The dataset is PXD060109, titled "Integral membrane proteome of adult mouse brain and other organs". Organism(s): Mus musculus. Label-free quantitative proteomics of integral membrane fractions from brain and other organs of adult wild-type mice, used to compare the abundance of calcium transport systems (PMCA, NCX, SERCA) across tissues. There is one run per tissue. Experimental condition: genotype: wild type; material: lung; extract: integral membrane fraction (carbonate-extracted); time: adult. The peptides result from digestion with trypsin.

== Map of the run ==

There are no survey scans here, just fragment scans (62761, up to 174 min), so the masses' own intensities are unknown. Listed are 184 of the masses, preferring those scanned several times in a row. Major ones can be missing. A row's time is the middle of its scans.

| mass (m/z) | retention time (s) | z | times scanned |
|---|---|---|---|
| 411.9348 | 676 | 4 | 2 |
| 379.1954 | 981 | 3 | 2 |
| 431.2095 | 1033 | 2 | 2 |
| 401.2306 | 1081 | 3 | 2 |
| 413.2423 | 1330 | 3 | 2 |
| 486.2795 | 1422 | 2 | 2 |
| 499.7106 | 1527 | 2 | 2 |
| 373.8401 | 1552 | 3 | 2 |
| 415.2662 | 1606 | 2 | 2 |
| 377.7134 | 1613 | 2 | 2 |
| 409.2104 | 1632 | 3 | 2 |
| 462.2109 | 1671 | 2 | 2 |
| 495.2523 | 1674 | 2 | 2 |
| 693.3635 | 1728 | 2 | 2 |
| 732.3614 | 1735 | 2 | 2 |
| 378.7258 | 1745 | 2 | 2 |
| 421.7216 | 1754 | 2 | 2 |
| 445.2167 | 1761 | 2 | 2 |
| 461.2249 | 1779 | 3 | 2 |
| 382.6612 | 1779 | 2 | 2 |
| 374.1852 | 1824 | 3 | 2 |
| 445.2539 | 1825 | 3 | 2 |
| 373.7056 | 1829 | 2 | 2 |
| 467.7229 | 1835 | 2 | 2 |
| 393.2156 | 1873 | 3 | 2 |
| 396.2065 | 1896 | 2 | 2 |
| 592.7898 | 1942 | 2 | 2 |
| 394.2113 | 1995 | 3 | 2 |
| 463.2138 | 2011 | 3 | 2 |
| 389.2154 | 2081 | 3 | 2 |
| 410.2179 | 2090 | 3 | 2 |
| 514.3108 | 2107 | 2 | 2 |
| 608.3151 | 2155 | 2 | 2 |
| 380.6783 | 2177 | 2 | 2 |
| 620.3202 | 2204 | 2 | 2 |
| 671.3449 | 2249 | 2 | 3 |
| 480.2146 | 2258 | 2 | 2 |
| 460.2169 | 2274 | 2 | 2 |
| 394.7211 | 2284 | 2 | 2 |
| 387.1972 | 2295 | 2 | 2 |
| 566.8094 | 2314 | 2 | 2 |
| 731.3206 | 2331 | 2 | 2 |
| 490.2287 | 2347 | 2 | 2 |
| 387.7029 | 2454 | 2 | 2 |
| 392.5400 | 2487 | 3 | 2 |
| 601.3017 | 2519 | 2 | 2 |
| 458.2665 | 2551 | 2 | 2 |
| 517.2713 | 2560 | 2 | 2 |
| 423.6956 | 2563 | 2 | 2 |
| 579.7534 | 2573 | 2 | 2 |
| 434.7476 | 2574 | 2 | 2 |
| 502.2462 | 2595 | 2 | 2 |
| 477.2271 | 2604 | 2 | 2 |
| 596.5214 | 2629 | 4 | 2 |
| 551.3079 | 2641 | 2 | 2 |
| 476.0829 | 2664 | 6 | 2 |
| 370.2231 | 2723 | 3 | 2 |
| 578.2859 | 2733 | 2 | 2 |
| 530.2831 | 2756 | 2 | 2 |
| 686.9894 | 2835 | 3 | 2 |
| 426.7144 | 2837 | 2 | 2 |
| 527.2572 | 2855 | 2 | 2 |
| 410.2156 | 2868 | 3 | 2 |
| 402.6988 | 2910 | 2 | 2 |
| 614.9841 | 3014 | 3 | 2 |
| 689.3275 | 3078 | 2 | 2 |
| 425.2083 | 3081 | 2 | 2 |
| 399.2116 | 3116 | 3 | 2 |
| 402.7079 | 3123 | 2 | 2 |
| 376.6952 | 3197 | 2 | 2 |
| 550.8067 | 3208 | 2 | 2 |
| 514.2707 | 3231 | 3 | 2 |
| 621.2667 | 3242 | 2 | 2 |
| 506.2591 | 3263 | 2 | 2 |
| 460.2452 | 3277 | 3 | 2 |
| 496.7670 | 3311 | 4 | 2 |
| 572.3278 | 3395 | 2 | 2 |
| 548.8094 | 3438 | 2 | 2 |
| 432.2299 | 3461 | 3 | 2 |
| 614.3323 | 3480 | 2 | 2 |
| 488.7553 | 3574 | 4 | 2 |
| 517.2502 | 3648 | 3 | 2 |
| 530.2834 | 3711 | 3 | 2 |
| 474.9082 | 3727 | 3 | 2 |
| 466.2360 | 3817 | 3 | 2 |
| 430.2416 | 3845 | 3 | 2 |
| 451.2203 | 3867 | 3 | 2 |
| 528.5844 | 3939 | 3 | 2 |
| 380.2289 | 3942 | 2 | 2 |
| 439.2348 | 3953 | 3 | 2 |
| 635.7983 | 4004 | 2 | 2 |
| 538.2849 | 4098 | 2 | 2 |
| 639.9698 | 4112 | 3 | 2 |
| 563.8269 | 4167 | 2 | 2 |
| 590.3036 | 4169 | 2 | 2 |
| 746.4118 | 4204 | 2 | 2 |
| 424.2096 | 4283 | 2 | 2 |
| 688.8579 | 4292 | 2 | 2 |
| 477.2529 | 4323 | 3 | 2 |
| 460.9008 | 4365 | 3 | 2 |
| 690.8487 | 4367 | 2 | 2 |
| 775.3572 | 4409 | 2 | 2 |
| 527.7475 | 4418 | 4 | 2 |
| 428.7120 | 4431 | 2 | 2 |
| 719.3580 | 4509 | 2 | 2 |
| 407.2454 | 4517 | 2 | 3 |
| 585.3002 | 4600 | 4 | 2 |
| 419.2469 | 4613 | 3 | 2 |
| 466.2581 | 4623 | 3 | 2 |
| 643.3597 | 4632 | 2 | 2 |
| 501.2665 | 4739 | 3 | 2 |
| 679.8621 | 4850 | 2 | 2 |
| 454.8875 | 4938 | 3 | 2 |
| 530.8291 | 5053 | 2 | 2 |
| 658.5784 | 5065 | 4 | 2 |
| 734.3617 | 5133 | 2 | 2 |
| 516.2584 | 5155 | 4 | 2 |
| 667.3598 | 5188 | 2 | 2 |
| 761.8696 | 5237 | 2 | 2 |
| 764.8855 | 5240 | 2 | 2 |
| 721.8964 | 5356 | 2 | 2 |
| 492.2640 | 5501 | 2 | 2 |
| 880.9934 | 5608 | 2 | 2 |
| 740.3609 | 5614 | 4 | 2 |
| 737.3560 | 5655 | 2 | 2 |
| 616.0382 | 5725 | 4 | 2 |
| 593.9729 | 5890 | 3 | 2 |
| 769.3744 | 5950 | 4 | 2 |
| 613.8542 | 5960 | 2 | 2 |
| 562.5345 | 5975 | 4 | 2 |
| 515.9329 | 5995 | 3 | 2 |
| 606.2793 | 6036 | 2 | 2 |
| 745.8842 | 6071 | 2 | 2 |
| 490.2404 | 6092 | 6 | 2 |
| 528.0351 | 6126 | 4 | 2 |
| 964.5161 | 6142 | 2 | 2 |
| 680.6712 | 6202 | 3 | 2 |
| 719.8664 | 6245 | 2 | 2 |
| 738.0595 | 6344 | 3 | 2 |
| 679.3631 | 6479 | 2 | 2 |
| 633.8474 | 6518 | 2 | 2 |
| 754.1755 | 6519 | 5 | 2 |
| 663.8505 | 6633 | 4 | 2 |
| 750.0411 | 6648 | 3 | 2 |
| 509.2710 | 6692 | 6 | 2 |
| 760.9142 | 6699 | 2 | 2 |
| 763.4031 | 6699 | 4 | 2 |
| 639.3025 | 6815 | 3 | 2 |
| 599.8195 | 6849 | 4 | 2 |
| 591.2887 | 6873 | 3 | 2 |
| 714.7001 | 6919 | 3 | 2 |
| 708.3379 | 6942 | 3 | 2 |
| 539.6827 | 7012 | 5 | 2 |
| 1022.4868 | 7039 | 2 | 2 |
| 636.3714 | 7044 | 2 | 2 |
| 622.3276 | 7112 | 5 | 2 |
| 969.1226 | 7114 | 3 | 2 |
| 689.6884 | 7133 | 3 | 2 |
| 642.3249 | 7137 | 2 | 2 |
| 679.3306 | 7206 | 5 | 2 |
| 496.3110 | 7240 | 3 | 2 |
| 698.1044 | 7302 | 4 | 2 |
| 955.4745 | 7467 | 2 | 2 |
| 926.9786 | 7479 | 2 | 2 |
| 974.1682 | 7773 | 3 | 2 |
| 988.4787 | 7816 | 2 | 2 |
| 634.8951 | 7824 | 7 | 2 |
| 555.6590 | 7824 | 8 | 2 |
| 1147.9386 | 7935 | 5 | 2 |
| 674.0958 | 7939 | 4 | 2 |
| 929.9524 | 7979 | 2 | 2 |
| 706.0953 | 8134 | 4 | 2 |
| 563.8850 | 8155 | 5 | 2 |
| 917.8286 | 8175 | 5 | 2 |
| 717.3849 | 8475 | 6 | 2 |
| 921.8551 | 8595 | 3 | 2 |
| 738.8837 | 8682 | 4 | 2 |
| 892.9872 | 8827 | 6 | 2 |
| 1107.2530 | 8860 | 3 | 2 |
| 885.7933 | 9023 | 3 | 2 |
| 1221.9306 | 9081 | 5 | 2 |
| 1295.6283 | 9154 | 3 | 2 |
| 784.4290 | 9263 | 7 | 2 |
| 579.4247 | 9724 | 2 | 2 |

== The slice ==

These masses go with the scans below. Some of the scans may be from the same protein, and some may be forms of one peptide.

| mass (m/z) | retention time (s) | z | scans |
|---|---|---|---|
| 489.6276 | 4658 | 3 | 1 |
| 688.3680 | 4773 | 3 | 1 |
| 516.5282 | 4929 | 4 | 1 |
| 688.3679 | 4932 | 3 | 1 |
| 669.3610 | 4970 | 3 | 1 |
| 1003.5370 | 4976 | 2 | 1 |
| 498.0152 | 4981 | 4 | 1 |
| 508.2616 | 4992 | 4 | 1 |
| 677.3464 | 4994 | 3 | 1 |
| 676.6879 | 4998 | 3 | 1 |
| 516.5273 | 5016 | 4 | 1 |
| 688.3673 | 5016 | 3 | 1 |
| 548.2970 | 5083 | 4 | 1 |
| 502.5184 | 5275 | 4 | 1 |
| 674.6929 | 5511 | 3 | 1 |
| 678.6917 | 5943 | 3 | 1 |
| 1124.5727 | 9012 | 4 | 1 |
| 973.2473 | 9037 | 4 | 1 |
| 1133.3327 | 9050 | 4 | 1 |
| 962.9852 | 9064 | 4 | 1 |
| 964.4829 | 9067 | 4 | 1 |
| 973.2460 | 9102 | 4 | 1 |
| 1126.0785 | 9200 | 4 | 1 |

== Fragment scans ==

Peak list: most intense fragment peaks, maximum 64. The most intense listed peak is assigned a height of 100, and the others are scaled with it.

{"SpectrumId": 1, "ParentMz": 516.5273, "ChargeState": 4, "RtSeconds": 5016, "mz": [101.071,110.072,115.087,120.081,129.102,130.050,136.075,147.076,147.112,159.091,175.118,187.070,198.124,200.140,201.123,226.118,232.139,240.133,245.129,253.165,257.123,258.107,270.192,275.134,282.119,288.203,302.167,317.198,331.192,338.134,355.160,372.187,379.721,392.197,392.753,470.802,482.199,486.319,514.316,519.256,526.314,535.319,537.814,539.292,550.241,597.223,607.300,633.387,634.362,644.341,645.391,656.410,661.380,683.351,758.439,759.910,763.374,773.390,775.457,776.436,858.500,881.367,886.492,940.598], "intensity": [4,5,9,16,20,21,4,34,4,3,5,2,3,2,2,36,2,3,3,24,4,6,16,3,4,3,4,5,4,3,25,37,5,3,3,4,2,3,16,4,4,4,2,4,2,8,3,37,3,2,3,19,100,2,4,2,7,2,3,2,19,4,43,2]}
Putative peptide: SH(cam)AEDLGNLEGVKPAVLTR
Confidence in the match: 0.20
Also possible: (cam)-SHAEDLGNLEGVKPAVLTR - 0.20
Positional isomers that this scan does not fully resolve.
Source protein: Band 3 anion transport protein (Slc4a1, P04919), if the peptide is right
Annotation, taking the likeliest candidate: 175.118 is y1 | 656.410 is y6 | 392.753 is y7²⁺ | 940.598 is y9 | 470.802 is y9²⁺ | 535.319 is y10²⁺ | 282.119 is b2 | 482.199 is b4 | 597.223 is b5 | 881.367 is b8 | 526.314 is y10-H2O²⁺ | 110.072 is imm H

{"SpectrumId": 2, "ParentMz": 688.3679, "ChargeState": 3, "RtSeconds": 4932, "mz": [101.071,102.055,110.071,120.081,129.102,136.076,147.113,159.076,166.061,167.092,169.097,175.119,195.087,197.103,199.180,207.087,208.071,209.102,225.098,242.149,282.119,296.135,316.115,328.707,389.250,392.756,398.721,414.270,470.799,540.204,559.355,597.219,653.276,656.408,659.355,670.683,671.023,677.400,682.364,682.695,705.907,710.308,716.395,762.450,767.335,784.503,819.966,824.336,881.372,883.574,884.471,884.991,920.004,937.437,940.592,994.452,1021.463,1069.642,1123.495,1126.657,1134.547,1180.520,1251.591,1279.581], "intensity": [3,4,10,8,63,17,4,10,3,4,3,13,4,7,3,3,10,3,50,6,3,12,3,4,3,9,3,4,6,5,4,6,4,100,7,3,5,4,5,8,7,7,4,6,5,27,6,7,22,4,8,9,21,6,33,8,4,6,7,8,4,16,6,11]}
Putative peptide: SHAEDLGNLE(cam)GVKPAVLTR
Confidence in the match: 0.65
Source protein: Band 3 anion transport protein (Slc4a1, P04919), if the peptide is right
Annotation: 175.119 is y1 | 389.250 is y3 | 559.355 is y5 | 656.408 is y6 | 328.707 is y6²⁺ | 784.503 is y7 | 392.756 is y7²⁺ | 883.574 is y8 | 940.592 is y9 | 470.799 is y9²⁺ | 1126.657 is y10 | 677.400 is y12²⁺ | 705.907 is y13²⁺ | 762.450 is y14²⁺ | 819.966 is y15²⁺ | 920.004 is y17²⁺ | 659.355 is y18³⁺ | 225.098 is b2 | 296.135 is b3 | 540.204 is b5 | 710.308 is b7 | 937.437 is b9 | 1123.495 is b10 | 1180.520 is b11 | 1279.581 is b12 | 207.087 is b2-H2O | 197.103 is a2 | 1251.591 is a12 | 682.364 is p-H2O³⁺ | 682.695 is p-NH3³⁺ | 169.097 is int. PA | 209.102 is int. HA | 316.115 is int. AED | 102.055 is imm E | 110.071 is imm H

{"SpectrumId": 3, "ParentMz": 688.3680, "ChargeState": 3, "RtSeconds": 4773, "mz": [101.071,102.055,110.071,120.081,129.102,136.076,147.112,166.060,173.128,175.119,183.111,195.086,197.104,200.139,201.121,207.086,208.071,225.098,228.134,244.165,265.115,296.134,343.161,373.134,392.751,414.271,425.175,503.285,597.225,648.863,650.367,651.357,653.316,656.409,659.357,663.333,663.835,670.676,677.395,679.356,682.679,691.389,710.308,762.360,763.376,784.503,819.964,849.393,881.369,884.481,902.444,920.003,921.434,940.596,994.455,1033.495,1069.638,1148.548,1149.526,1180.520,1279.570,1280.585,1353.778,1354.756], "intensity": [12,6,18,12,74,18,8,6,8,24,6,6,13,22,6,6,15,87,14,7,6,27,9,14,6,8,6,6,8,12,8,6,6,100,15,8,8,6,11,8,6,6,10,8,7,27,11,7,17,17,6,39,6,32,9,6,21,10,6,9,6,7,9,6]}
Putative peptide: SHAED(cam)LGNLEGVKPAVLTR
Confidence in the match: 0.90
Source protein: Band 3 anion transport protein (Slc4a1, P04919)
Annotation: 175.119 is y1 | 656.409 is y6 | 784.503 is y7 | 392.751 is y7²⁺ | 940.596 is y9 | 1069.638 is y10 | 1353.778 is y13 | 677.395 is y13²⁺ | 819.964 is y15²⁺ | 884.481 is y16²⁺ | 920.003 is y17²⁺ | 659.357 is y18³⁺ | 225.098 is b2 | 296.134 is b3 | 425.175 is b4 | 597.225 is b5 | 710.308 is b6 | 881.369 is b8 | 994.455 is b9 | 1180.520 is b11 | 1279.570 is b12 | 207.086 is b2-H2O | 197.104 is a2 | 682.679 is p-NH3³⁺ | 200.139 is int. NL-CO | 228.134 is int. NL | 343.161 is int. D(cam)LG | 373.134 is int. AED(cam) | 102.055 is imm E | 110.071 is imm H

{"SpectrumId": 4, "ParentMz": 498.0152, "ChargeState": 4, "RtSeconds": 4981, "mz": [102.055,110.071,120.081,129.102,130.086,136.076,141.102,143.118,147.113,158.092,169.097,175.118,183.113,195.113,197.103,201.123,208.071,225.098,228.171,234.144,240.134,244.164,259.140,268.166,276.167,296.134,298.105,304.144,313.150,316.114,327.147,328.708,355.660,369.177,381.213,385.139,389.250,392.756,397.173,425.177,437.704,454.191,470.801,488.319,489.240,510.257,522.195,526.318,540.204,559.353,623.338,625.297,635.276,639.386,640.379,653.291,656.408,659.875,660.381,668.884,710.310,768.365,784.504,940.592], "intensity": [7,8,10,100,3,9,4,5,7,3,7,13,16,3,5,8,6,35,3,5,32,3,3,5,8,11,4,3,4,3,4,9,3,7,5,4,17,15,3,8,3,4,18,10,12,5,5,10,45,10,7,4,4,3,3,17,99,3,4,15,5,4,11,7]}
Relative to scan 3, this peptide measures about 74.05 Da lighter. Recurring here: that scan's b2, b3, b4, y1, y6, y7, y7²⁺ and y9.
Putative peptide: SHAEDLGN(-nh3)LEGVKPAVLTR
Confidence in the match: 0.70
Source protein: Band 3 anion transport protein (Slc4a1, P04919), if the peptide is right
Annotation: 175.118 is y1 | 276.167 is y2 | 389.250 is y3 | 488.319 is y4 | 559.353 is y5 | 656.408 is y6 | 328.708 is y6²⁺ | 784.504 is y7 | 392.756 is y7²⁺ | 940.592 is y9 | 470.801 is y9²⁺ | 668.884 is y13²⁺ | 225.098 is b2 | 296.134 is b3 | 425.177 is b4 | 540.204 is b5 | 653.291 is b6 | 327.147 is b6²⁺ | 710.310 is b7 | 355.660 is b7²⁺ | 158.092 is y1-NH3 | 259.140 is y2-NH3 | 639.386 is y6-NH3 | 526.318 is y10-H2O²⁺ | 659.875 is y13-H2O²⁺ | 522.195 is b5-H2O | 635.276 is b6-H2O | 197.103 is a2 | 625.297 is a6 | 141.102 is int. PA-CO | 169.097 is int. PA | 228.171 is int. VK | 268.166 is int. PAV | 298.105 is int. AED-H2O | 316.114 is int. AED | 381.213 is int. LGN(-nh3)L | 397.173 is int. GN(-nh3)LE | 102.055 is imm E | 110.071 is imm H | 660.381 is y13-H2O²⁺ iso1

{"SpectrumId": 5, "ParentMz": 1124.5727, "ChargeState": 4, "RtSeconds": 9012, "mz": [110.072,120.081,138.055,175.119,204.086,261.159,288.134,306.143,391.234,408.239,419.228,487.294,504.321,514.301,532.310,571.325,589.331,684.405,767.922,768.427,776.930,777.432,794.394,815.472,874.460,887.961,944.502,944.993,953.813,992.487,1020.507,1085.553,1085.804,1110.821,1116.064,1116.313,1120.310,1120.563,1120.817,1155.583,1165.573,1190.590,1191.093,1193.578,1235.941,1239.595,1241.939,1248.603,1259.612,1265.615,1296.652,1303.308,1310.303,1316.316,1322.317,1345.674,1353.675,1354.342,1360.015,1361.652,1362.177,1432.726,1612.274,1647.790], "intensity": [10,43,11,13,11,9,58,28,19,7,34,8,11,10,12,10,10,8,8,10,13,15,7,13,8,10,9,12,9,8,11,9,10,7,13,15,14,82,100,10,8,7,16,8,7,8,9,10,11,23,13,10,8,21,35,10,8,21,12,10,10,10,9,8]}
Putative peptide: GTFLLGLAETSLAGVANHLLDC(cam)FIYEDQIRPQDREELLR, carrying a sodium ion in place of a proton (+21.982 Da) at an undetermined site
Confidence in the match: 0.40
Source protein: Band 3 anion transport protein (Slc4a1, P04919), if the peptide is right
Annotation: 175.119 is y1 | 815.472 is y6 | 408.239 is y6²⁺ | 776.930 is y12²⁺ | 1190.590 is y18²⁺ | 306.143 is b3 | 419.228 is b4 | 532.310 is b5 | 589.331 is b6 | 887.961 is b18²⁺ | 944.502 is b19²⁺ | 767.922 is y12-H2O²⁺ | 768.427 is y12-NH3²⁺ | 1239.595 is y19-NH3²⁺ | 288.134 is b3-H2O | 514.301 is b5-H2O | 571.325 is b6-H2O | 684.405 is b7-H2O | 391.234 is a4 | 504.321 is a5 | 1120.310 is p-NH3⁴⁺ | 110.072 is imm H | 120.081 is imm F | 777.432 is y12²⁺ iso1 | 1191.093 is y18²⁺ iso1

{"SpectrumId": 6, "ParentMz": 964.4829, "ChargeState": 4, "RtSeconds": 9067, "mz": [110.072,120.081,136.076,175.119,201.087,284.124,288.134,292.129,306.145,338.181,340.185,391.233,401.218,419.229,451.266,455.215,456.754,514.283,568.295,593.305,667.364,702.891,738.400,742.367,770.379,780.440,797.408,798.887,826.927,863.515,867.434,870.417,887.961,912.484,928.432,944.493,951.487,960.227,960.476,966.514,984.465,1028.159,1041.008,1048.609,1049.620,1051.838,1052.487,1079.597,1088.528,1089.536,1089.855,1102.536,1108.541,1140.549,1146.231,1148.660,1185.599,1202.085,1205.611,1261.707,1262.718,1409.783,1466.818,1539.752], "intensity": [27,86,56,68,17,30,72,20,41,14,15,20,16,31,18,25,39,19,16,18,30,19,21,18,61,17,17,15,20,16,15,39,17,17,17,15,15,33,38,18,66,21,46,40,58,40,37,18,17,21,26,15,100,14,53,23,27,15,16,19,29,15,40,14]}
Putative peptide: GTFLLGLAETSLAGVANHLLDC(cam)FIYEDQIRPQDR with a sodium ion in place of a proton (+21.982 Da); the site is not settled
Confidence in the match: 0.40
Source protein: Band 3 anion transport protein (Slc4a1, P04919), if the peptide is right
Annotation: 175.119 is y1 | 456.754 is y7²⁺ | 870.417 is y13²⁺ | 984.465 is y15²⁺ | 1041.008 is y16²⁺ | 1202.085 is y19²⁺ | 1028.159 is y26³⁺ | 1051.838 is y27³⁺ | 1089.536 is y28³⁺ | 1108.541 is y29³⁺ | 1146.231 is y30³⁺ | 306.145 is b3 | 419.229 is b4 | 887.961 is b18²⁺ | 944.493 is b19²⁺ | 288.134 is b3-H2O | 401.218 is b4-H2O | 391.233 is a4 | 960.227 is p-NH3⁴⁺ | 110.072 is imm H | 120.081 is imm F | 136.076 is imm Y | 960.476 is p-NH3⁴⁺ iso1

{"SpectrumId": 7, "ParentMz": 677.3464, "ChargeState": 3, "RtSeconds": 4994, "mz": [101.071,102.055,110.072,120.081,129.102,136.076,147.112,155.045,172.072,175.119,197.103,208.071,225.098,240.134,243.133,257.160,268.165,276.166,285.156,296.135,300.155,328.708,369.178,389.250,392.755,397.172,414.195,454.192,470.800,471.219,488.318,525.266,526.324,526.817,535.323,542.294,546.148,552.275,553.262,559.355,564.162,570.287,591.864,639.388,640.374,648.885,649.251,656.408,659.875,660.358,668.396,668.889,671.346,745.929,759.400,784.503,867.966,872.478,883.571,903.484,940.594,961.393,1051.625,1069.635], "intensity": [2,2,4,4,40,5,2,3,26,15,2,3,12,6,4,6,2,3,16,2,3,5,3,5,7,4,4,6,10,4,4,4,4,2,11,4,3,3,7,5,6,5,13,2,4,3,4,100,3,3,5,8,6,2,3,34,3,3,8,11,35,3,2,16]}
Compared with scan 3, the neutral mass is about 33.06 Da lighter. The peaks in common include scan 3's b2, b3, y1, y6, y7, y7²⁺, y9 and y10. Shifted by that mass: that scan's b5 to 564.162, b9 to 961.393.
Putative peptide: SHAEDLGNLEGVKPAVLTR and an aluminium ion in place of three protons (+23.958 Da), position not fixed by the fragments
Confidence in the match: 0.90
Source protein: Band 3 anion transport protein (Slc4a1, P04919)
Annotation: 175.119 is y1 | 276.166 is y2 | 389.250 is y3 | 488.318 is y4 | 559.355 is y5 | 656.408 is y6 | 328.708 is y6²⁺ | 784.503 is y7 | 392.755 is y7²⁺ | 883.571 is y8 | 940.594 is y9 | 470.800 is y9²⁺ | 1069.635 is y10 | 535.323 is y10²⁺ | 591.864 is y11²⁺ | 648.885 is y12²⁺ | 225.098 is b2 | 296.135 is b3 | 564.162 is b5 | 961.393 is b9 | 639.388 is y6-NH3 | 1051.625 is y10-H2O | 640.374 is y12-NH3²⁺ | 668.396 is y13-H2O²⁺ | 546.148 is b5-H2O | 197.103 is a2 | 671.346 is p-H2O³⁺ | 172.072 is int. GN | 243.133 is int. LE | 268.165 is int. PAV | 285.156 is int. LGN | 300.155 is int. LEG | 414.195 is int. GNLE | 102.055 is imm E | 110.072 is imm H

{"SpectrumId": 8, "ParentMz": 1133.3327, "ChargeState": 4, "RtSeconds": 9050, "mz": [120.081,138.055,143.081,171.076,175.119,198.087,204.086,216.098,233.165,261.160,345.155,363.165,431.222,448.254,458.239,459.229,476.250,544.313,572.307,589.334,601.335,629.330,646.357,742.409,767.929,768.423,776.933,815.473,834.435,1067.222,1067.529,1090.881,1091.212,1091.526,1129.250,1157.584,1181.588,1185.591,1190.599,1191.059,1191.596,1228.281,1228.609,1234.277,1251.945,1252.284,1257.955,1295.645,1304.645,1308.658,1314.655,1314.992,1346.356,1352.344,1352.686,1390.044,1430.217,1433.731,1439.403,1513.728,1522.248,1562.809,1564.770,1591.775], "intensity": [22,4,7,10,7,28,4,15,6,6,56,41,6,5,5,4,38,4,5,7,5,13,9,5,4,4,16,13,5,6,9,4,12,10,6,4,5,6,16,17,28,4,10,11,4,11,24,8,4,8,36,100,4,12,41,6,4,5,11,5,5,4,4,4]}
Putative peptide: no reliable match

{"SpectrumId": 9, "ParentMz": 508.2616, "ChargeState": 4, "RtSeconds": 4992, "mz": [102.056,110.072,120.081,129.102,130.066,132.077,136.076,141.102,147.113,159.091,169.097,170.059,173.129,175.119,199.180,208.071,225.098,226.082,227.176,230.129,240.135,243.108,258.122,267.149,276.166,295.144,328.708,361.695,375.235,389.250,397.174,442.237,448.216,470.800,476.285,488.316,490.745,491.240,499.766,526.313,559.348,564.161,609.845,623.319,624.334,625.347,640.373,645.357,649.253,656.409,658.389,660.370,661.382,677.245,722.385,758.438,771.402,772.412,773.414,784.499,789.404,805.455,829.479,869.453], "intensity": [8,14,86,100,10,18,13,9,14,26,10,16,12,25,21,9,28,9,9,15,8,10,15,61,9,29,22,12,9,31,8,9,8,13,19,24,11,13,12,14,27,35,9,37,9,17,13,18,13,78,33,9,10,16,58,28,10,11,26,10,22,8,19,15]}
Same neutral mass as scan 7, at another charge and at about the same time. A modification may sit on another residue here, which would move the fragments between the two sites. Recurring here: that scan's y1, y2, y3, y4, y6, y6²⁺, y7 and y9²⁺.
Putative peptide: SHAEDLGNLEGVKPAVLTR and an aluminium ion in place of three protons (+23.958 Da), position not fixed by the fragments
Confidence in the match: 0.90
Source protein: Band 3 anion transport protein (Slc4a1, P04919)
Annotation: 175.119 is y1 | 276.166 is y2 | 389.250 is y3 | 488.316 is y4 | 656.409 is y6 | 328.708 is y6²⁺ | 784.499 is y7 | 470.800 is y9²⁺ | 225.098 is b2 | 564.161 is b5 | 677.245 is b6 | 526.313 is y10-H2O²⁺ | 640.373 is y12-NH3²⁺ | 649.253 is a6 | 102.056 is imm E | 110.072 is imm H

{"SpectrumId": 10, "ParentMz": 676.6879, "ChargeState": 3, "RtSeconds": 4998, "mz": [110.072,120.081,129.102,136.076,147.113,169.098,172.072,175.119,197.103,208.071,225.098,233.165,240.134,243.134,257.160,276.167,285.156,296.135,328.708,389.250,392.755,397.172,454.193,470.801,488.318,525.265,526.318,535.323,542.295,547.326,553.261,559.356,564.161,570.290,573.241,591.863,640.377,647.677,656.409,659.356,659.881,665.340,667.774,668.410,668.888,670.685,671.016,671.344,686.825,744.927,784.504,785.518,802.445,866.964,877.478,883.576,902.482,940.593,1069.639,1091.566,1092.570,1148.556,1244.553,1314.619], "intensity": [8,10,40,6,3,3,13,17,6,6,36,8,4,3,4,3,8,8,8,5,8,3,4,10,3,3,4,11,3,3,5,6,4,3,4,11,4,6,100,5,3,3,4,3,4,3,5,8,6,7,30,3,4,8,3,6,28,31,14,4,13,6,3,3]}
Putative peptide: none found

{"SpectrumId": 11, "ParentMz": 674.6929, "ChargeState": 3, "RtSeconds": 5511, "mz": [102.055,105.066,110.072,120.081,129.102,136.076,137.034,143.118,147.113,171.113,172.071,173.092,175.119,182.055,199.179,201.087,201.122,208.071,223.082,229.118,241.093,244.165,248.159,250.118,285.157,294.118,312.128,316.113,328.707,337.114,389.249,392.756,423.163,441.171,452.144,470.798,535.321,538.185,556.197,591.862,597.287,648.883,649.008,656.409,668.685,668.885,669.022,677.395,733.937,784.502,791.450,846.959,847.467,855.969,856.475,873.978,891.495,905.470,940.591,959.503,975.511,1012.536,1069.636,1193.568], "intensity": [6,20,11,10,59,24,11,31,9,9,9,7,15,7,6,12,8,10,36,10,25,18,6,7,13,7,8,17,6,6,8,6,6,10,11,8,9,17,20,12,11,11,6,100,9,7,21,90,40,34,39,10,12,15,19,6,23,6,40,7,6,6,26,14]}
Against scan 3, this peptide measures about 41.03 Da lighter. The peaks in common include scan 3's y1, y6, y7, y7²⁺, y9, y10 and y13²⁺. Shifted by that mass: scan 3's b5 to 556.197.
Putative peptide: SH(ox)AEDLGNLEGVKPAVLTR
Confidence in the match: 0.75
Source protein: Band 3 anion transport protein (Slc4a1, P04919), if the peptide is right
Annotation: 175.119 is y1 | 389.249 is y3 | 656.409 is y6 | 328.707 is y6²⁺ | 784.502 is y7 | 392.756 is y7²⁺ | 940.591 is y9 | 470.798 is y9²⁺ | 1069.636 is y10 | 535.321 is y10²⁺ | 591.862 is y11²⁺ | 648.883 is y12²⁺ | 677.395 is y13²⁺ | 733.937 is y14²⁺ | 791.450 is y15²⁺ | 855.969 is y16²⁺ | 891.495 is y17²⁺ | 241.093 is b2 | 312.128 is b3 | 441.171 is b4 | 556.197 is b5 | 668.885 is y13-NH3²⁺ | 846.959 is y16-H2O²⁺ | 959.503 is y18-NH3²⁺ | 223.082 is b2-H2O | 294.118 is b3-H2O | 423.163 is b4-H2O | 538.185 is b5-H2O | 668.685 is p-H2O³⁺ | 669.022 is p-NH3³⁺ | 143.118 is int. LG-CO | 171.113 is int. LG | 172.071 is int. GN | 173.092 is int. AE-CO | 201.087 is int. AE | 201.122 is int. DL-CO | 229.118 is int. DL | 285.157 is int. LGN | 316.113 is int. AED | 102.055 is imm E | 110.072 is imm H | 847.467 is y16-H2O²⁺ iso1 | 856.475 is y16²⁺ iso1

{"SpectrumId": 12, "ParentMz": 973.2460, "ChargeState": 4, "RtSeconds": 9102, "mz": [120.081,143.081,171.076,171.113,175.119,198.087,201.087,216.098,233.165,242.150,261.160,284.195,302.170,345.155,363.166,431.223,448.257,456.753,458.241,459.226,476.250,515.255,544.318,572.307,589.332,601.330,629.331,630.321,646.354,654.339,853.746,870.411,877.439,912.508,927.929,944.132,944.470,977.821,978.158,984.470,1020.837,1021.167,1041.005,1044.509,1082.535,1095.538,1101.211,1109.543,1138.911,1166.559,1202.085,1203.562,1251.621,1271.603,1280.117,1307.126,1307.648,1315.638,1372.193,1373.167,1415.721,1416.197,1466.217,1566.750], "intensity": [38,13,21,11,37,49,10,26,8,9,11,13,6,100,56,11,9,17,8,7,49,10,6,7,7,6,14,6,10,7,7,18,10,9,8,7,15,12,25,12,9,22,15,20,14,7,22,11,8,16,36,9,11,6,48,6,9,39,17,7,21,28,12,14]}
Putative peptide: (cam)-GTFLLGLAETSLAGVANHLLDC(cam)FIYEDQIRPQDR
Confidence in the match: 0.60
Source protein: Band 3 anion transport protein (Slc4a1, P04919), if the peptide is right
Annotation: 175.119 is y1 | 515.255 is y4 | 912.508 is y7 | 456.753 is y7²⁺ | 870.411 is y13²⁺ | 927.929 is y14²⁺ | 984.470 is y15²⁺ | 1041.005 is y16²⁺ | 1109.543 is y17²⁺ | 1166.559 is y18²⁺ | 1202.085 is y19²⁺ | 1251.621 is y20²⁺ | 1280.117 is y21²⁺ | 853.746 is y21³⁺ | 1315.638 is y22²⁺ | 877.439 is y22³⁺ | 1372.193 is y23²⁺ | 1415.721 is y24²⁺ | 944.132 is y24³⁺ | 1466.217 is y25²⁺ | 977.821 is y25³⁺ | 1020.837 is y26³⁺ | 1044.509 is y27³⁺ | 1101.211 is y29³⁺ | 1138.911 is y30³⁺ | 216.098 is b2 | 363.166 is b3 | 476.250 is b4 | 589.332 is b5 | 646.354 is b6 | 654.339 is y5-NH3 | 1271.603 is y21-NH3²⁺ | 1307.126 is y22-NH3²⁺ | 198.087 is b2-H2O | 345.155 is b3-H2O | 458.241 is b4-H2O | 448.257 is a4 | 171.113 is int. LG | 201.087 is int. AE | 233.165 is int. FL-CO | 242.150 is int. QI | 261.160 is int. FL | 284.195 is int. LLG | 302.170 is int. TSL | 120.081 is imm F | 944.470 is y24³⁺ iso1 | 978.158 is y25³⁺ iso1 | 1021.167 is y26³⁺ iso1

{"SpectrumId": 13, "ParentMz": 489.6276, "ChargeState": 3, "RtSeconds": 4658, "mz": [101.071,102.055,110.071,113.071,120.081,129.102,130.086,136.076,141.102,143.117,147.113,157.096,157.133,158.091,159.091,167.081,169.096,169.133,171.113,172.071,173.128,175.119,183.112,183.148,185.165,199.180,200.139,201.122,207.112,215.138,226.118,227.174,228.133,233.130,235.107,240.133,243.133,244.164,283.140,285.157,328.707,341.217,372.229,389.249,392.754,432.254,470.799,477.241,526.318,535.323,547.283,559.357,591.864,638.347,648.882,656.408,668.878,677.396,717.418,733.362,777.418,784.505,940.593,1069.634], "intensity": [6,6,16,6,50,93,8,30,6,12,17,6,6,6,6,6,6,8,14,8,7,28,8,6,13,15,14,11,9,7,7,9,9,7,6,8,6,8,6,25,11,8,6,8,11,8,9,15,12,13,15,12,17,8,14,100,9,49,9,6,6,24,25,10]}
Relative to scan 3, the neutral mass is about 596.22 Da lighter. The peaks in common include scan 3's y1, y6, y7, y7²⁺, y9, y10 and y13²⁺.
Putative peptide: LGNLEGVKPAVLTR
Confidence in the match: 0.99
Source protein: Band 3 anion transport protein (Slc4a1, P04919)
Annotation: 175.119 is y1 | 389.249 is y3 | 559.357 is y5 | 656.408 is y6 | 328.707 is y6²⁺ | 784.505 is y7 | 392.754 is y7²⁺ | 940.593 is y9 | 470.799 is y9²⁺ | 1069.634 is y10 | 535.323 is y10²⁺ | 591.864 is y11²⁺ | 648.882 is y12²⁺ | 677.396 is y13²⁺ | 171.113 is b2 | 285.157 is b3 | 158.091 is y1-NH3 | 372.229 is y3-NH3 | 526.318 is y10-H2O²⁺ | 668.878 is y13-NH3²⁺ | 143.117 is a2 | 129.102 is int. GV-CO | 141.102 is int. PA-CO | 157.096 is int. GV | 169.096 is int. PA | 172.071 is int. GN | 200.139 is int. NL-CO | 215.138 is int. LT | 228.133 is int. NL | 243.133 is int. LE | 102.055 is imm E

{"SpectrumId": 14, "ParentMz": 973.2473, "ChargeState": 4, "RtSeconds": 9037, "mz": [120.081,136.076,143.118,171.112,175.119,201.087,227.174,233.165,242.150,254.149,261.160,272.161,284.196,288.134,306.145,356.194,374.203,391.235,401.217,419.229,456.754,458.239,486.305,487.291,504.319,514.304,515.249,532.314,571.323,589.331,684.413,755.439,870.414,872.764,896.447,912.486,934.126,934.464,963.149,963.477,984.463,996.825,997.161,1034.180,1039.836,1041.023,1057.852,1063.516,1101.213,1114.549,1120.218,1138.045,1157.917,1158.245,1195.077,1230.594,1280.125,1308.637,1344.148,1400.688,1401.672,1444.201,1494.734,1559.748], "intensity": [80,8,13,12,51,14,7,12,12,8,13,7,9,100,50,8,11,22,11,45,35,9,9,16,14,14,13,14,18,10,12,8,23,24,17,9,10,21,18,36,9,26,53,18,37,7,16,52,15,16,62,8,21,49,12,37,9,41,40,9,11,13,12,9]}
Putative peptide: GTFLLGLAETSLAGVANH(cam)LLDC(cam)FIYEDQIRPQDR
Confidence in the match: 0.85
Source protein: Band 3 anion transport protein (Slc4a1, P04919)
Annotation: 175.119 is y1 | 515.249 is y4 | 912.486 is y7 | 456.754 is y7²⁺ | 870.414 is y13²⁺ | 984.463 is y15²⁺ | 1041.023 is y16²⁺ | 1138.045 is y17²⁺ | 1195.077 is y18²⁺ | 1230.594 is y19²⁺ | 1280.125 is y20²⁺ | 1308.637 is y21²⁺ | 872.764 is y21³⁺ | 1344.148 is y22²⁺ | 896.447 is y22³⁺ | 1400.688 is y23²⁺ | 934.126 is y23³⁺ | 1444.201 is y24²⁺ | 963.149 is y24³⁺ | 1494.734 is y25²⁺ | 996.825 is y25³⁺ | 1039.836 is y26³⁺ | 1063.516 is y27³⁺ | 1101.213 is y28³⁺ | 1120.218 is y29³⁺ | 1157.917 is y30³⁺ | 306.145 is b3 | 419.229 is b4 | 532.314 is b5 | 589.331 is b6 | 1158.245 is b31³⁺ | 288.134 is b3-H2O | 401.217 is b4-H2O | 514.304 is b5-H2O | 571.323 is b6-H2O | 684.413 is b7-H2O | 755.439 is b8-H2O | 391.235 is a4 | 504.319 is a5 | 143.118 is int. LG-CO | 171.112 is int. LG | 201.087 is int. AE | 227.174 is int. LL | 233.165 is int. FL-CO | 242.150 is int. QI | 254.149 is int. SLA-H2O | 261.160 is int. FL | 272.161 is int. SLA | 284.196 is int. LLG | 120.081 is imm F | 136.076 is imm Y | 934.464 is y23³⁺ iso1 | 963.477 is y24³⁺ iso1 | 997.161 is y25³⁺ iso1

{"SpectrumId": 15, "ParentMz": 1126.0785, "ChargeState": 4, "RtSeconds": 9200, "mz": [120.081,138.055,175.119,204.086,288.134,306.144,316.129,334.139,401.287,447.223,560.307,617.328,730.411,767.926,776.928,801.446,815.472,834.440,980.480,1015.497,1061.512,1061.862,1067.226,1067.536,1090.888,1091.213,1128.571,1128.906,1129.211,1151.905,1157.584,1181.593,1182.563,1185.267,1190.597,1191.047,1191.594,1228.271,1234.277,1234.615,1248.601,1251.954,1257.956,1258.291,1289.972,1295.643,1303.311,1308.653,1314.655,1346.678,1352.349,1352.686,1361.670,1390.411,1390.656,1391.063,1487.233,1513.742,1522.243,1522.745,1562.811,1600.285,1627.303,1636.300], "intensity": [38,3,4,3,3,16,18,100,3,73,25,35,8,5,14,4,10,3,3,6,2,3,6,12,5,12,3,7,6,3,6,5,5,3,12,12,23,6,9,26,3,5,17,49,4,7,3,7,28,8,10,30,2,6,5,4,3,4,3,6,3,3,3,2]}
Putative peptide: (fo)-GTFLLGLAETSLAGVANHLLDC(cam)FIYEDQIRPQDREELLR
Confidence in the match: 0.40
Source protein: Band 3 anion transport protein (Slc4a1, P04919), if the peptide is right
Annotation: 175.119 is y1 | 401.287 is y3 | 815.472 is y6 | 776.928 is y12²⁺ | 834.440 is y13²⁺ | 980.480 is y15²⁺ | 1190.597 is y18²⁺ | 1522.243 is y24²⁺ | 1600.285 is y26²⁺ | 1090.888 is y27³⁺ | 1128.571 is y28³⁺ | 1157.584 is y29³⁺ | 1234.277 is y31³⁺ | 1257.956 is y32³⁺ | 1295.643 is y33³⁺ | 1314.655 is y34³⁺ | 1352.349 is y35³⁺ | 334.139 is b3 | 447.223 is b4 | 560.307 is b5 | 617.328 is b6 | 730.411 is b7 | 801.446 is b8 | 767.926 is y12-H2O²⁺ | 1181.593 is y18-H2O²⁺ | 1352.686 is y21-NH3²⁺ | 1513.742 is y24-NH3²⁺ | 1627.303 is y27-NH3²⁺ | 316.129 is b3-H2O | 306.144 is a3 | 120.081 is imm F | 1091.213 is y27³⁺ iso1 | 1128.906 is y28³⁺ iso1 | 1234.615 is y31³⁺ iso1 | 1258.291 is y32³⁺ iso1 | 1522.745 is y24²⁺ iso1

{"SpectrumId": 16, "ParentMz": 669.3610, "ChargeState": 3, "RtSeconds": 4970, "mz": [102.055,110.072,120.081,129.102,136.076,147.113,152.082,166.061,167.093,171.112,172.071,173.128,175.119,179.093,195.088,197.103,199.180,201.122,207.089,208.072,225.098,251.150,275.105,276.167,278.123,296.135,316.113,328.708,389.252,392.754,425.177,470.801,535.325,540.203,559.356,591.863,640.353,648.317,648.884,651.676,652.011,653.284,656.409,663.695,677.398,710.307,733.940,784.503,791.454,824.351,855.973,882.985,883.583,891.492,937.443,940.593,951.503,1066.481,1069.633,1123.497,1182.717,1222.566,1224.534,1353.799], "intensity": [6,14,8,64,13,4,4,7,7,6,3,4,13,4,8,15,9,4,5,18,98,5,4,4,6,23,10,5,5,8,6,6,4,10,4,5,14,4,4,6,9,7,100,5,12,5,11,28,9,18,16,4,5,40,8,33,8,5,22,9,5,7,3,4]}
Against scan 3, the neutral mass is about 57.02 Da lighter. Recurring here: that scan's y1, y6, y7, y7²⁺, y9, y10, y13 and y13²⁺. Shifted by that mass: that scan's b5 to 540.203, b6 to 653.284, b8 to 824.351, b9 to 937.443, b11 to 1123.497.
Putative peptide: SHAEDLGNLEGVKPAVLTR
Confidence in the match: 0.99
Source protein: Band 3 anion transport protein (Slc4a1, P04919)
Annotation: 175.119 is y1 | 276.167 is y2 | 389.252 is y3 | 559.356 is y5 | 656.409 is y6 | 328.708 is y6²⁺ | 784.503 is y7 | 392.754 is y7²⁺ | 883.583 is y8 | 940.593 is y9 | 470.801 is y9²⁺ | 1069.633 is y10 | 535.325 is y10²⁺ | 1182.717 is y11 | 591.863 is y11²⁺ | 648.884 is y12²⁺ | 1353.799 is y13 | 677.398 is y13²⁺ | 733.940 is y14²⁺ | 791.454 is y15²⁺ | 855.973 is y16²⁺ | 891.492 is y17²⁺ | 640.353 is y18³⁺ | 225.098 is b2 | 296.135 is b3 | 425.177 is b4 | 540.203 is b5 | 653.284 is b6 | 710.307 is b7 | 824.351 is b8 | 937.443 is b9 | 1066.481 is b10 | 1123.497 is b11 | 1222.566 is b12 | 882.985 is y17-NH3²⁺ | 951.503 is y18-NH3²⁺ | 207.089 is b2-H2O | 278.123 is b3-H2O | 197.103 is a2 | 171.112 is int. LG | 172.071 is int. GN | 316.113 is int. AED | 102.055 is imm E | 110.072 is imm H

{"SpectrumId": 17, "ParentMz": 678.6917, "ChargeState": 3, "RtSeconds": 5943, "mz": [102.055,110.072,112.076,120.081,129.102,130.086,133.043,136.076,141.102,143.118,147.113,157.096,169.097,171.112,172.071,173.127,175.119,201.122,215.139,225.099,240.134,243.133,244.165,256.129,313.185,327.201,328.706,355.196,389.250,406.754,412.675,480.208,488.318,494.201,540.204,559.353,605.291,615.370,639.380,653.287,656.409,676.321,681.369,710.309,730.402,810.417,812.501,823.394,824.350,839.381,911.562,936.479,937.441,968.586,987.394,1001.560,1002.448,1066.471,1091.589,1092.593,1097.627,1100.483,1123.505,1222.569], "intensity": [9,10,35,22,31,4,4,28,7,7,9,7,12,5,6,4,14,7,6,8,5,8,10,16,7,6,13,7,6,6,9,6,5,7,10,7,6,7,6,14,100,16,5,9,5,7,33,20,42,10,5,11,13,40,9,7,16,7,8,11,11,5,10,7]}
Compared with scan 16, the neutral mass is about 27.99 Da heavier. Shared peaks include scan 16's b10, b11, b12, y1, y3, y5, y6 and y6²⁺. Moved by the same mass, divided by the ion's charge: scan 16's y7 to 812.501, y7²⁺ to 406.754, y8 to 911.562, y9 to 968.586, y10 to 1097.627.
Putative peptide: SHAEDLGNLEGVK(fo)PAVLTR
Confidence in the match: 0.90
Source protein: Band 3 anion transport protein (Slc4a1, P04919)
Annotation: 175.119 is y1 | 389.250 is y3 | 488.318 is y4 | 559.353 is y5 | 656.409 is y6 | 328.706 is y6²⁺ | 812.501 is y7 | 406.754 is y7²⁺ | 911.562 is y8 | 968.586 is y9 | 1097.627 is y10 | 225.099 is b2 | 540.204 is b5 | 653.287 is b6 | 710.309 is b7 | 824.350 is b8 | 412.675 is b8²⁺ | 937.441 is b9 | 1066.471 is b10 | 1123.505 is b11 | 1222.569 is b12 | 639.380 is y6-NH3 | 129.102 is int. GV-CO | 141.102 is int. PA-CO | 143.118 is int. LG-CO | 157.096 is int. GV | 169.097 is int. PA | 171.112 is int. LG | 172.071 is int. GN | 215.139 is int. LT | 243.133 is int. LE | 313.185 is int. GVK(fo) | 102.055 is imm E | 110.072 is imm H

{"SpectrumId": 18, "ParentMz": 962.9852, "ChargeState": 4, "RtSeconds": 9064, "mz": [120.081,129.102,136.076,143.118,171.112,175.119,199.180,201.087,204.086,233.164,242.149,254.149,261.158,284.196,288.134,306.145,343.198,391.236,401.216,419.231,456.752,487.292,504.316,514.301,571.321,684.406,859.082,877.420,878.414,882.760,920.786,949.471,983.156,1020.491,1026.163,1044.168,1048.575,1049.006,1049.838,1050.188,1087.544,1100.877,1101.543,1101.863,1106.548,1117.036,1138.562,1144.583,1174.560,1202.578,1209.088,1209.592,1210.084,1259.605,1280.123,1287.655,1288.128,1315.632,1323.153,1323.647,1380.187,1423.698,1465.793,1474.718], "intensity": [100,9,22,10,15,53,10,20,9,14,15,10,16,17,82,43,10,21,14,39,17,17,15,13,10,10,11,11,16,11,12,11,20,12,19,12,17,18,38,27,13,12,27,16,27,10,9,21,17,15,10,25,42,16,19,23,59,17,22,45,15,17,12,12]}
Putative peptide: no confident match

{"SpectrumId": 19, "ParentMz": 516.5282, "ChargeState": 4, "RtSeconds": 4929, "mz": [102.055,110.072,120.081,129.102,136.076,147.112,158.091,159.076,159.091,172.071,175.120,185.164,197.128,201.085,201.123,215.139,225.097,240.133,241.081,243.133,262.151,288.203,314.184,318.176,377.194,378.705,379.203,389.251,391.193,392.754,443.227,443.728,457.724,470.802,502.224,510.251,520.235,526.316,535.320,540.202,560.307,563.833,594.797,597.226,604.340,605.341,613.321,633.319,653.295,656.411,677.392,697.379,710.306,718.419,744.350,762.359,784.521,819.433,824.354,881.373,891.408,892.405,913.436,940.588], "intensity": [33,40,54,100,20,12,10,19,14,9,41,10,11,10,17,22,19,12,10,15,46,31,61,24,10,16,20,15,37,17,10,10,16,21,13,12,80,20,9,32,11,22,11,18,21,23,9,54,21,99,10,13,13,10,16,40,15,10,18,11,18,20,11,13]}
The same neutral mass as scan 3, at another charge, but 3 min later. A modification may sit on another residue here, which would move the fragments between the two sites. Recurring here: that scan's b2, y1, y6, y7²⁺ and y9.
Putative peptide: SHAEDLGNLE(cam)GVKPAVLTR
Confidence in the match: 0.50
Also possible: SHAED(cam)LGNLEGVKPAVLTR - 0.10; SHAE(cam)DLGNLEGVKPAVLTR - 0.05
Positional isomers that this scan does not fully resolve.
Source protein: Band 3 anion transport protein (Slc4a1, P04919), if the peptide is right
Annotation, taking the likeliest candidate: 175.120 is y1 | 389.251 is y3 | 656.411 is y6 | 392.754 is y7²⁺ | 940.588 is y9 | 470.802 is y9²⁺ | 563.833 is y10²⁺ | 677.392 is y12²⁺ | 225.097 is b2 | 540.202 is b5 | 653.295 is b6 | 710.306 is b7 | 824.354 is b8 | 158.091 is y1-NH3 | 744.350 is b14-NH3²⁺ | 102.055 is imm E | 110.072 is imm H

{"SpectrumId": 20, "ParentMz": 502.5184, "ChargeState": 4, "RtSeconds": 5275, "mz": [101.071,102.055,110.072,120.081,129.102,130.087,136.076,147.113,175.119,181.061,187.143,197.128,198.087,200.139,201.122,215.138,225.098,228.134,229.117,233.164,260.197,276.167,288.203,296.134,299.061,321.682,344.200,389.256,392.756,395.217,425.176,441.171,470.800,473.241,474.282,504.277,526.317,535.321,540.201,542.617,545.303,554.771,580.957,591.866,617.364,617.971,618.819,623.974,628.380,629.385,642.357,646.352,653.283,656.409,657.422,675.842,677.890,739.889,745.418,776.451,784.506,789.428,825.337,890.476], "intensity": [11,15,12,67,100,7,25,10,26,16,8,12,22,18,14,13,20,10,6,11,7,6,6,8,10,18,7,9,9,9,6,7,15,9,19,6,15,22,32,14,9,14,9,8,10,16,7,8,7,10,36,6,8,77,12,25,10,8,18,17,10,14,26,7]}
Compared with scan 16, the neutral mass is about 0.98 Da heavier. Recurring here: that scan's y2, y3, y6, y7, y7²⁺, y9²⁺, y10²⁺ and y11²⁺. Shifted by that mass, divided by the ion's charge: scan 16's b8 to 825.337, y13²⁺ to 677.890.
Putative peptide: SHAEDLGN(deam)LEGVKPAVLTR
Confidence in the match: 0.98
Source protein: Band 3 anion transport protein (Slc4a1, P04919)
Annotation: 175.119 is y1 | 276.167 is y2 | 389.256 is y3 | 656.409 is y6 | 784.506 is y7 | 392.756 is y7²⁺ | 470.800 is y9²⁺ | 535.321 is y10²⁺ | 591.866 is y11²⁺ | 677.890 is y13²⁺ | 225.098 is b2 | 296.134 is b3 | 425.176 is b4 | 540.201 is b5 | 653.283 is b6 | 825.337 is b8 | 526.317 is y10-H2O²⁺ | 102.055 is imm E | 110.072 is imm H

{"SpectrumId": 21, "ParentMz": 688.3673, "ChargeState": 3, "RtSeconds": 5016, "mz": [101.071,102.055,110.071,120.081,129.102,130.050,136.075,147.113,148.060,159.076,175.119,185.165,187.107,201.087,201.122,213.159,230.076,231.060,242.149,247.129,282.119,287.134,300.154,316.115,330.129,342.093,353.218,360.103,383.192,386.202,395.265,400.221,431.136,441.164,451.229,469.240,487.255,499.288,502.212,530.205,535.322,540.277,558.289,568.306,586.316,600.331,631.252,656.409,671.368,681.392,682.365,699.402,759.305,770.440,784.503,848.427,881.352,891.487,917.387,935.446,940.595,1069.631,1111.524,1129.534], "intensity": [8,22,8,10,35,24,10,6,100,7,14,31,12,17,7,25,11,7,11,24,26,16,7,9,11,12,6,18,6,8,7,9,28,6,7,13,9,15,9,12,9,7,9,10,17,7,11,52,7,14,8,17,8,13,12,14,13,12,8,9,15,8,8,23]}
Putative peptide: SH(cam)AEDLGNLEGVKPAVLTR
Confidence in the match: 0.35
Source protein: Band 3 anion transport protein (Slc4a1, P04919), if the peptide is right
Annotation: 175.119 is y1 | 656.409 is y6 | 784.503 is y7 | 940.595 is y9 | 1069.631 is y10 | 535.322 is y10²⁺ | 891.487 is y17²⁺ | 282.119 is b2 | 682.365 is p-H2O³⁺ | 102.055 is imm E | 110.071 is imm H

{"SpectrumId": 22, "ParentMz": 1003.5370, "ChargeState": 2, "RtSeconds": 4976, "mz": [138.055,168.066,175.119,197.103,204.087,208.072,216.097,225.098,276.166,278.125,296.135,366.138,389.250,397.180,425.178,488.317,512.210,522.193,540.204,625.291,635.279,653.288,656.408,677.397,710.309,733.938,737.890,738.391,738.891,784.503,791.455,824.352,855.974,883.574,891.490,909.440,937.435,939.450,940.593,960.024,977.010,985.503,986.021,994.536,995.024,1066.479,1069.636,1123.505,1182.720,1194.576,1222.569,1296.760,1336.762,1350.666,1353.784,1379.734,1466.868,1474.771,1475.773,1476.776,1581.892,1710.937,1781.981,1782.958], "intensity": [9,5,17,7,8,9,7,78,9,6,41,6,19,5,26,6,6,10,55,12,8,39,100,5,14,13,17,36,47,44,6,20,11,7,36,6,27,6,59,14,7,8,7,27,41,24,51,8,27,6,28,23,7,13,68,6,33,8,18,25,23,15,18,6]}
Same neutral mass as scan 16, in a different charge state and at about the same time. The peaks in common include that scan's y10, y11, y13, y13²⁺, y14²⁺, y15²⁺, y16²⁺ and y17²⁺.
Putative peptide: SHAEDLGNLEGVKPAVLTR
Confidence in the match: 0.99
Source protein: Band 3 anion transport protein (Slc4a1, P04919)
Annotation: 175.119 is y1 | 276.166 is y2 | 389.250 is y3 | 488.317 is y4 | 656.408 is y6 | 784.503 is y7 | 883.574 is y8 | 940.593 is y9 | 1069.636 is y10 | 1182.720 is y11 | 1296.760 is y12 | 1353.784 is y13 | 677.397 is y13²⁺ | 1466.868 is y14 | 733.938 is y14²⁺ | 1581.892 is y15 | 791.455 is y15²⁺ | 1710.937 is y16 | 855.974 is y16²⁺ | 1781.981 is y17 | 891.490 is y17²⁺ | 960.024 is y18²⁺ | 225.098 is b2 | 296.135 is b3 | 425.178 is b4 | 540.204 is b5 | 653.288 is b6 | 710.309 is b7 | 824.352 is b8 | 937.435 is b9 | 1066.479 is b10 | 1123.505 is b11 | 1222.569 is b12 | 1350.666 is b13 | 1336.762 is y13-NH3 | 278.125 is b3-H2O | 522.193 is b5-H2O | 635.279 is b6-H2O | 197.103 is a2 | 397.180 is a4 | 512.210 is a5 | 625.291 is a6 | 909.440 is a9 | 1194.576 is a12 | 994.536 is p-H2O²⁺ | 995.024 is p-NH3²⁺

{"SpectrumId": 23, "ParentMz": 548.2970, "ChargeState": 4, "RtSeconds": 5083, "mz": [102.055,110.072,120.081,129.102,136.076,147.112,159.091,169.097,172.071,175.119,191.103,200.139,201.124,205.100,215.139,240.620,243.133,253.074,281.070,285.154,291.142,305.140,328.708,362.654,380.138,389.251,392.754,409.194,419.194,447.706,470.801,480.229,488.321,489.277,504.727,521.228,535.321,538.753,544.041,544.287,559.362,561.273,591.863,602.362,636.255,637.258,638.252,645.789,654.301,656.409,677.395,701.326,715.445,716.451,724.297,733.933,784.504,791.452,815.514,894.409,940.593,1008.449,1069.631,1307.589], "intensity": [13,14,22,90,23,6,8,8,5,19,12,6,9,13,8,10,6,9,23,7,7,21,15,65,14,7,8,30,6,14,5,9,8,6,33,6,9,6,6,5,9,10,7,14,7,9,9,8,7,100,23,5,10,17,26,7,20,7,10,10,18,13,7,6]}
Compared with scan 17, the neutral mass is about 156.11 Da heavier. The peaks in common include that scan's y1, y3, y4, y6 and y6²⁺.
Putative peptide: (fo)-RSHAEDLGNLEGVKPAVLTR
Confidence in the match: 0.80
Source protein: Band 3 anion transport protein (Slc4a1, P04919), if the peptide is right
Annotation: 175.119 is y1 | 389.251 is y3 | 488.321 is y4 | 656.409 is y6 | 328.708 is y6²⁺ | 784.504 is y7 | 392.754 is y7²⁺ | 940.593 is y9 | 470.801 is y9²⁺ | 1069.631 is y10 | 535.321 is y10²⁺ | 591.863 is y11²⁺ | 677.395 is y13²⁺ | 733.933 is y14²⁺ | 791.452 is y15²⁺ | 409.194 is b3 | 205.100 is b3²⁺ | 480.229 is b4 | 240.620 is b4²⁺ | 305.140 is b5²⁺ | 724.297 is b6 | 362.654 is b6²⁺ | 419.194 is b7²⁺ | 894.409 is b8 | 447.706 is b8²⁺ | 1008.449 is b9 | 504.727 is b9²⁺ | 561.273 is b10²⁺ | 1307.589 is b12 | 654.301 is b12²⁺ | 645.789 is b12-NH3²⁺ | 544.041 is p-NH3⁴⁺ | 169.097 is int. PA | 172.071 is int. GN | 215.139 is int. LT | 243.133 is int. LE | 285.154 is int. LGN | 102.055 is imm E | 110.072 is imm H | 544.287 is p-NH3⁴⁺ iso1

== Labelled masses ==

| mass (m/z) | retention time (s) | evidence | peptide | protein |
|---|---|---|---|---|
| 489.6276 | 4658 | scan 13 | LGNLEGVKPAVLTR | Slc4a1 |
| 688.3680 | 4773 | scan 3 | SHAED(cam)LGNLEGVKPAVLTR | Slc4a1 |
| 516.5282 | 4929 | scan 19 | SHAEDLGNLE(cam)GVKPAVLTR (uncertain) | Slc4a1, if the peptide is right |
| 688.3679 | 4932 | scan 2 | SHAEDLGNLE(cam)GVKPAVLTR (uncertain) | Slc4a1, if the peptide is right |
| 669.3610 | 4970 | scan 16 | SHAEDLGNLEGVKPAVLTR | Slc4a1 |
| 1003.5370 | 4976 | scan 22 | SHAEDLGNLEGVKPAVLTR | Slc4a1 |
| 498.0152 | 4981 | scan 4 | SHAEDLGN(-nh3)LEGVKPAVLTR (uncertain) | Slc4a1, if the peptide is right |
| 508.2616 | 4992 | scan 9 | SHAEDLGNLEGVKPAVLTR with an aluminium ion in place of three protons (+23.958 Da); the site is not settled | Slc4a1 |
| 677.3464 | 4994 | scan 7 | SHAEDLGNLEGVKPAVLTR with an aluminium ion in place of three protons (+23.958 Da); the site is not settled | Slc4a1 |
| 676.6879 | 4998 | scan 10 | unknown | - |
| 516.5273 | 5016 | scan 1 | SH(cam)AEDLGNLEGVKPAVLTR (only a guess) | Slc4a1, if the peptide is right |
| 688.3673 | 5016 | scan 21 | SH(cam)AEDLGNLEGVKPAVLTR (only a guess) | Slc4a1, if the peptide is right |
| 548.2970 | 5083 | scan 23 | (fo)-RSHAEDLGNLEGVKPAVLTR (uncertain) | Slc4a1, if the peptide is right |
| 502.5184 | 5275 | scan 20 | SHAEDLGN(deam)LEGVKPAVLTR | Slc4a1 |
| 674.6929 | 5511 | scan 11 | SH(ox)AEDLGNLEGVKPAVLTR (uncertain) | Slc4a1, if the peptide is right |
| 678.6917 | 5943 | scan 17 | SHAEDLGNLEGVK(fo)PAVLTR | Slc4a1 |
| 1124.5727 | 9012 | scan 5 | GTFLLGLAETSLAGVANHLLDC(cam)FIYEDQIRPQDREELLR + a sodium ion in place of a proton (+21.982 Da) (site open) (only a guess) | Slc4a1, if the peptide is right |
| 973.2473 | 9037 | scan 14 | GTFLLGLAETSLAGVANH(cam)LLDC(cam)FIYEDQIRPQDR | Slc4a1 |
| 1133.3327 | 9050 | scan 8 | unknown | - |
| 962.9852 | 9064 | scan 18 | unknown | - |
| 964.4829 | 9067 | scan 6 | GTFLLGLAETSLAGVANHLLDC(cam)FIYEDQIRPQDR with a sodium ion in place of a proton (+21.982 Da); the site is not settled (only a guess) | Slc4a1, if the peptide is right |
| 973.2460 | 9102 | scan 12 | (cam)-GTFLLGLAETSLAGVANHLLDC(cam)FIYEDQIRPQDR (uncertain) | Slc4a1, if the peptide is right |
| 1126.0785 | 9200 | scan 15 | (fo)-GTFLLGLAETSLAGVANHLLDC(cam)FIYEDQIRPQDREELLR (only a guess) | Slc4a1, if the peptide is right |

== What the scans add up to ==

- Scans 3, 7, 9, 13, 14, 16, 17, 20 and 22: 3 peptides of Band 3 anion transport protein (Slc4a1, P04919). These scans cover residues 131-164 and 176-194 of its 929 residues. Scans 1, 2, 4, 5, 6, 11, 12, 15, 19, 21 and 23 may belong here too.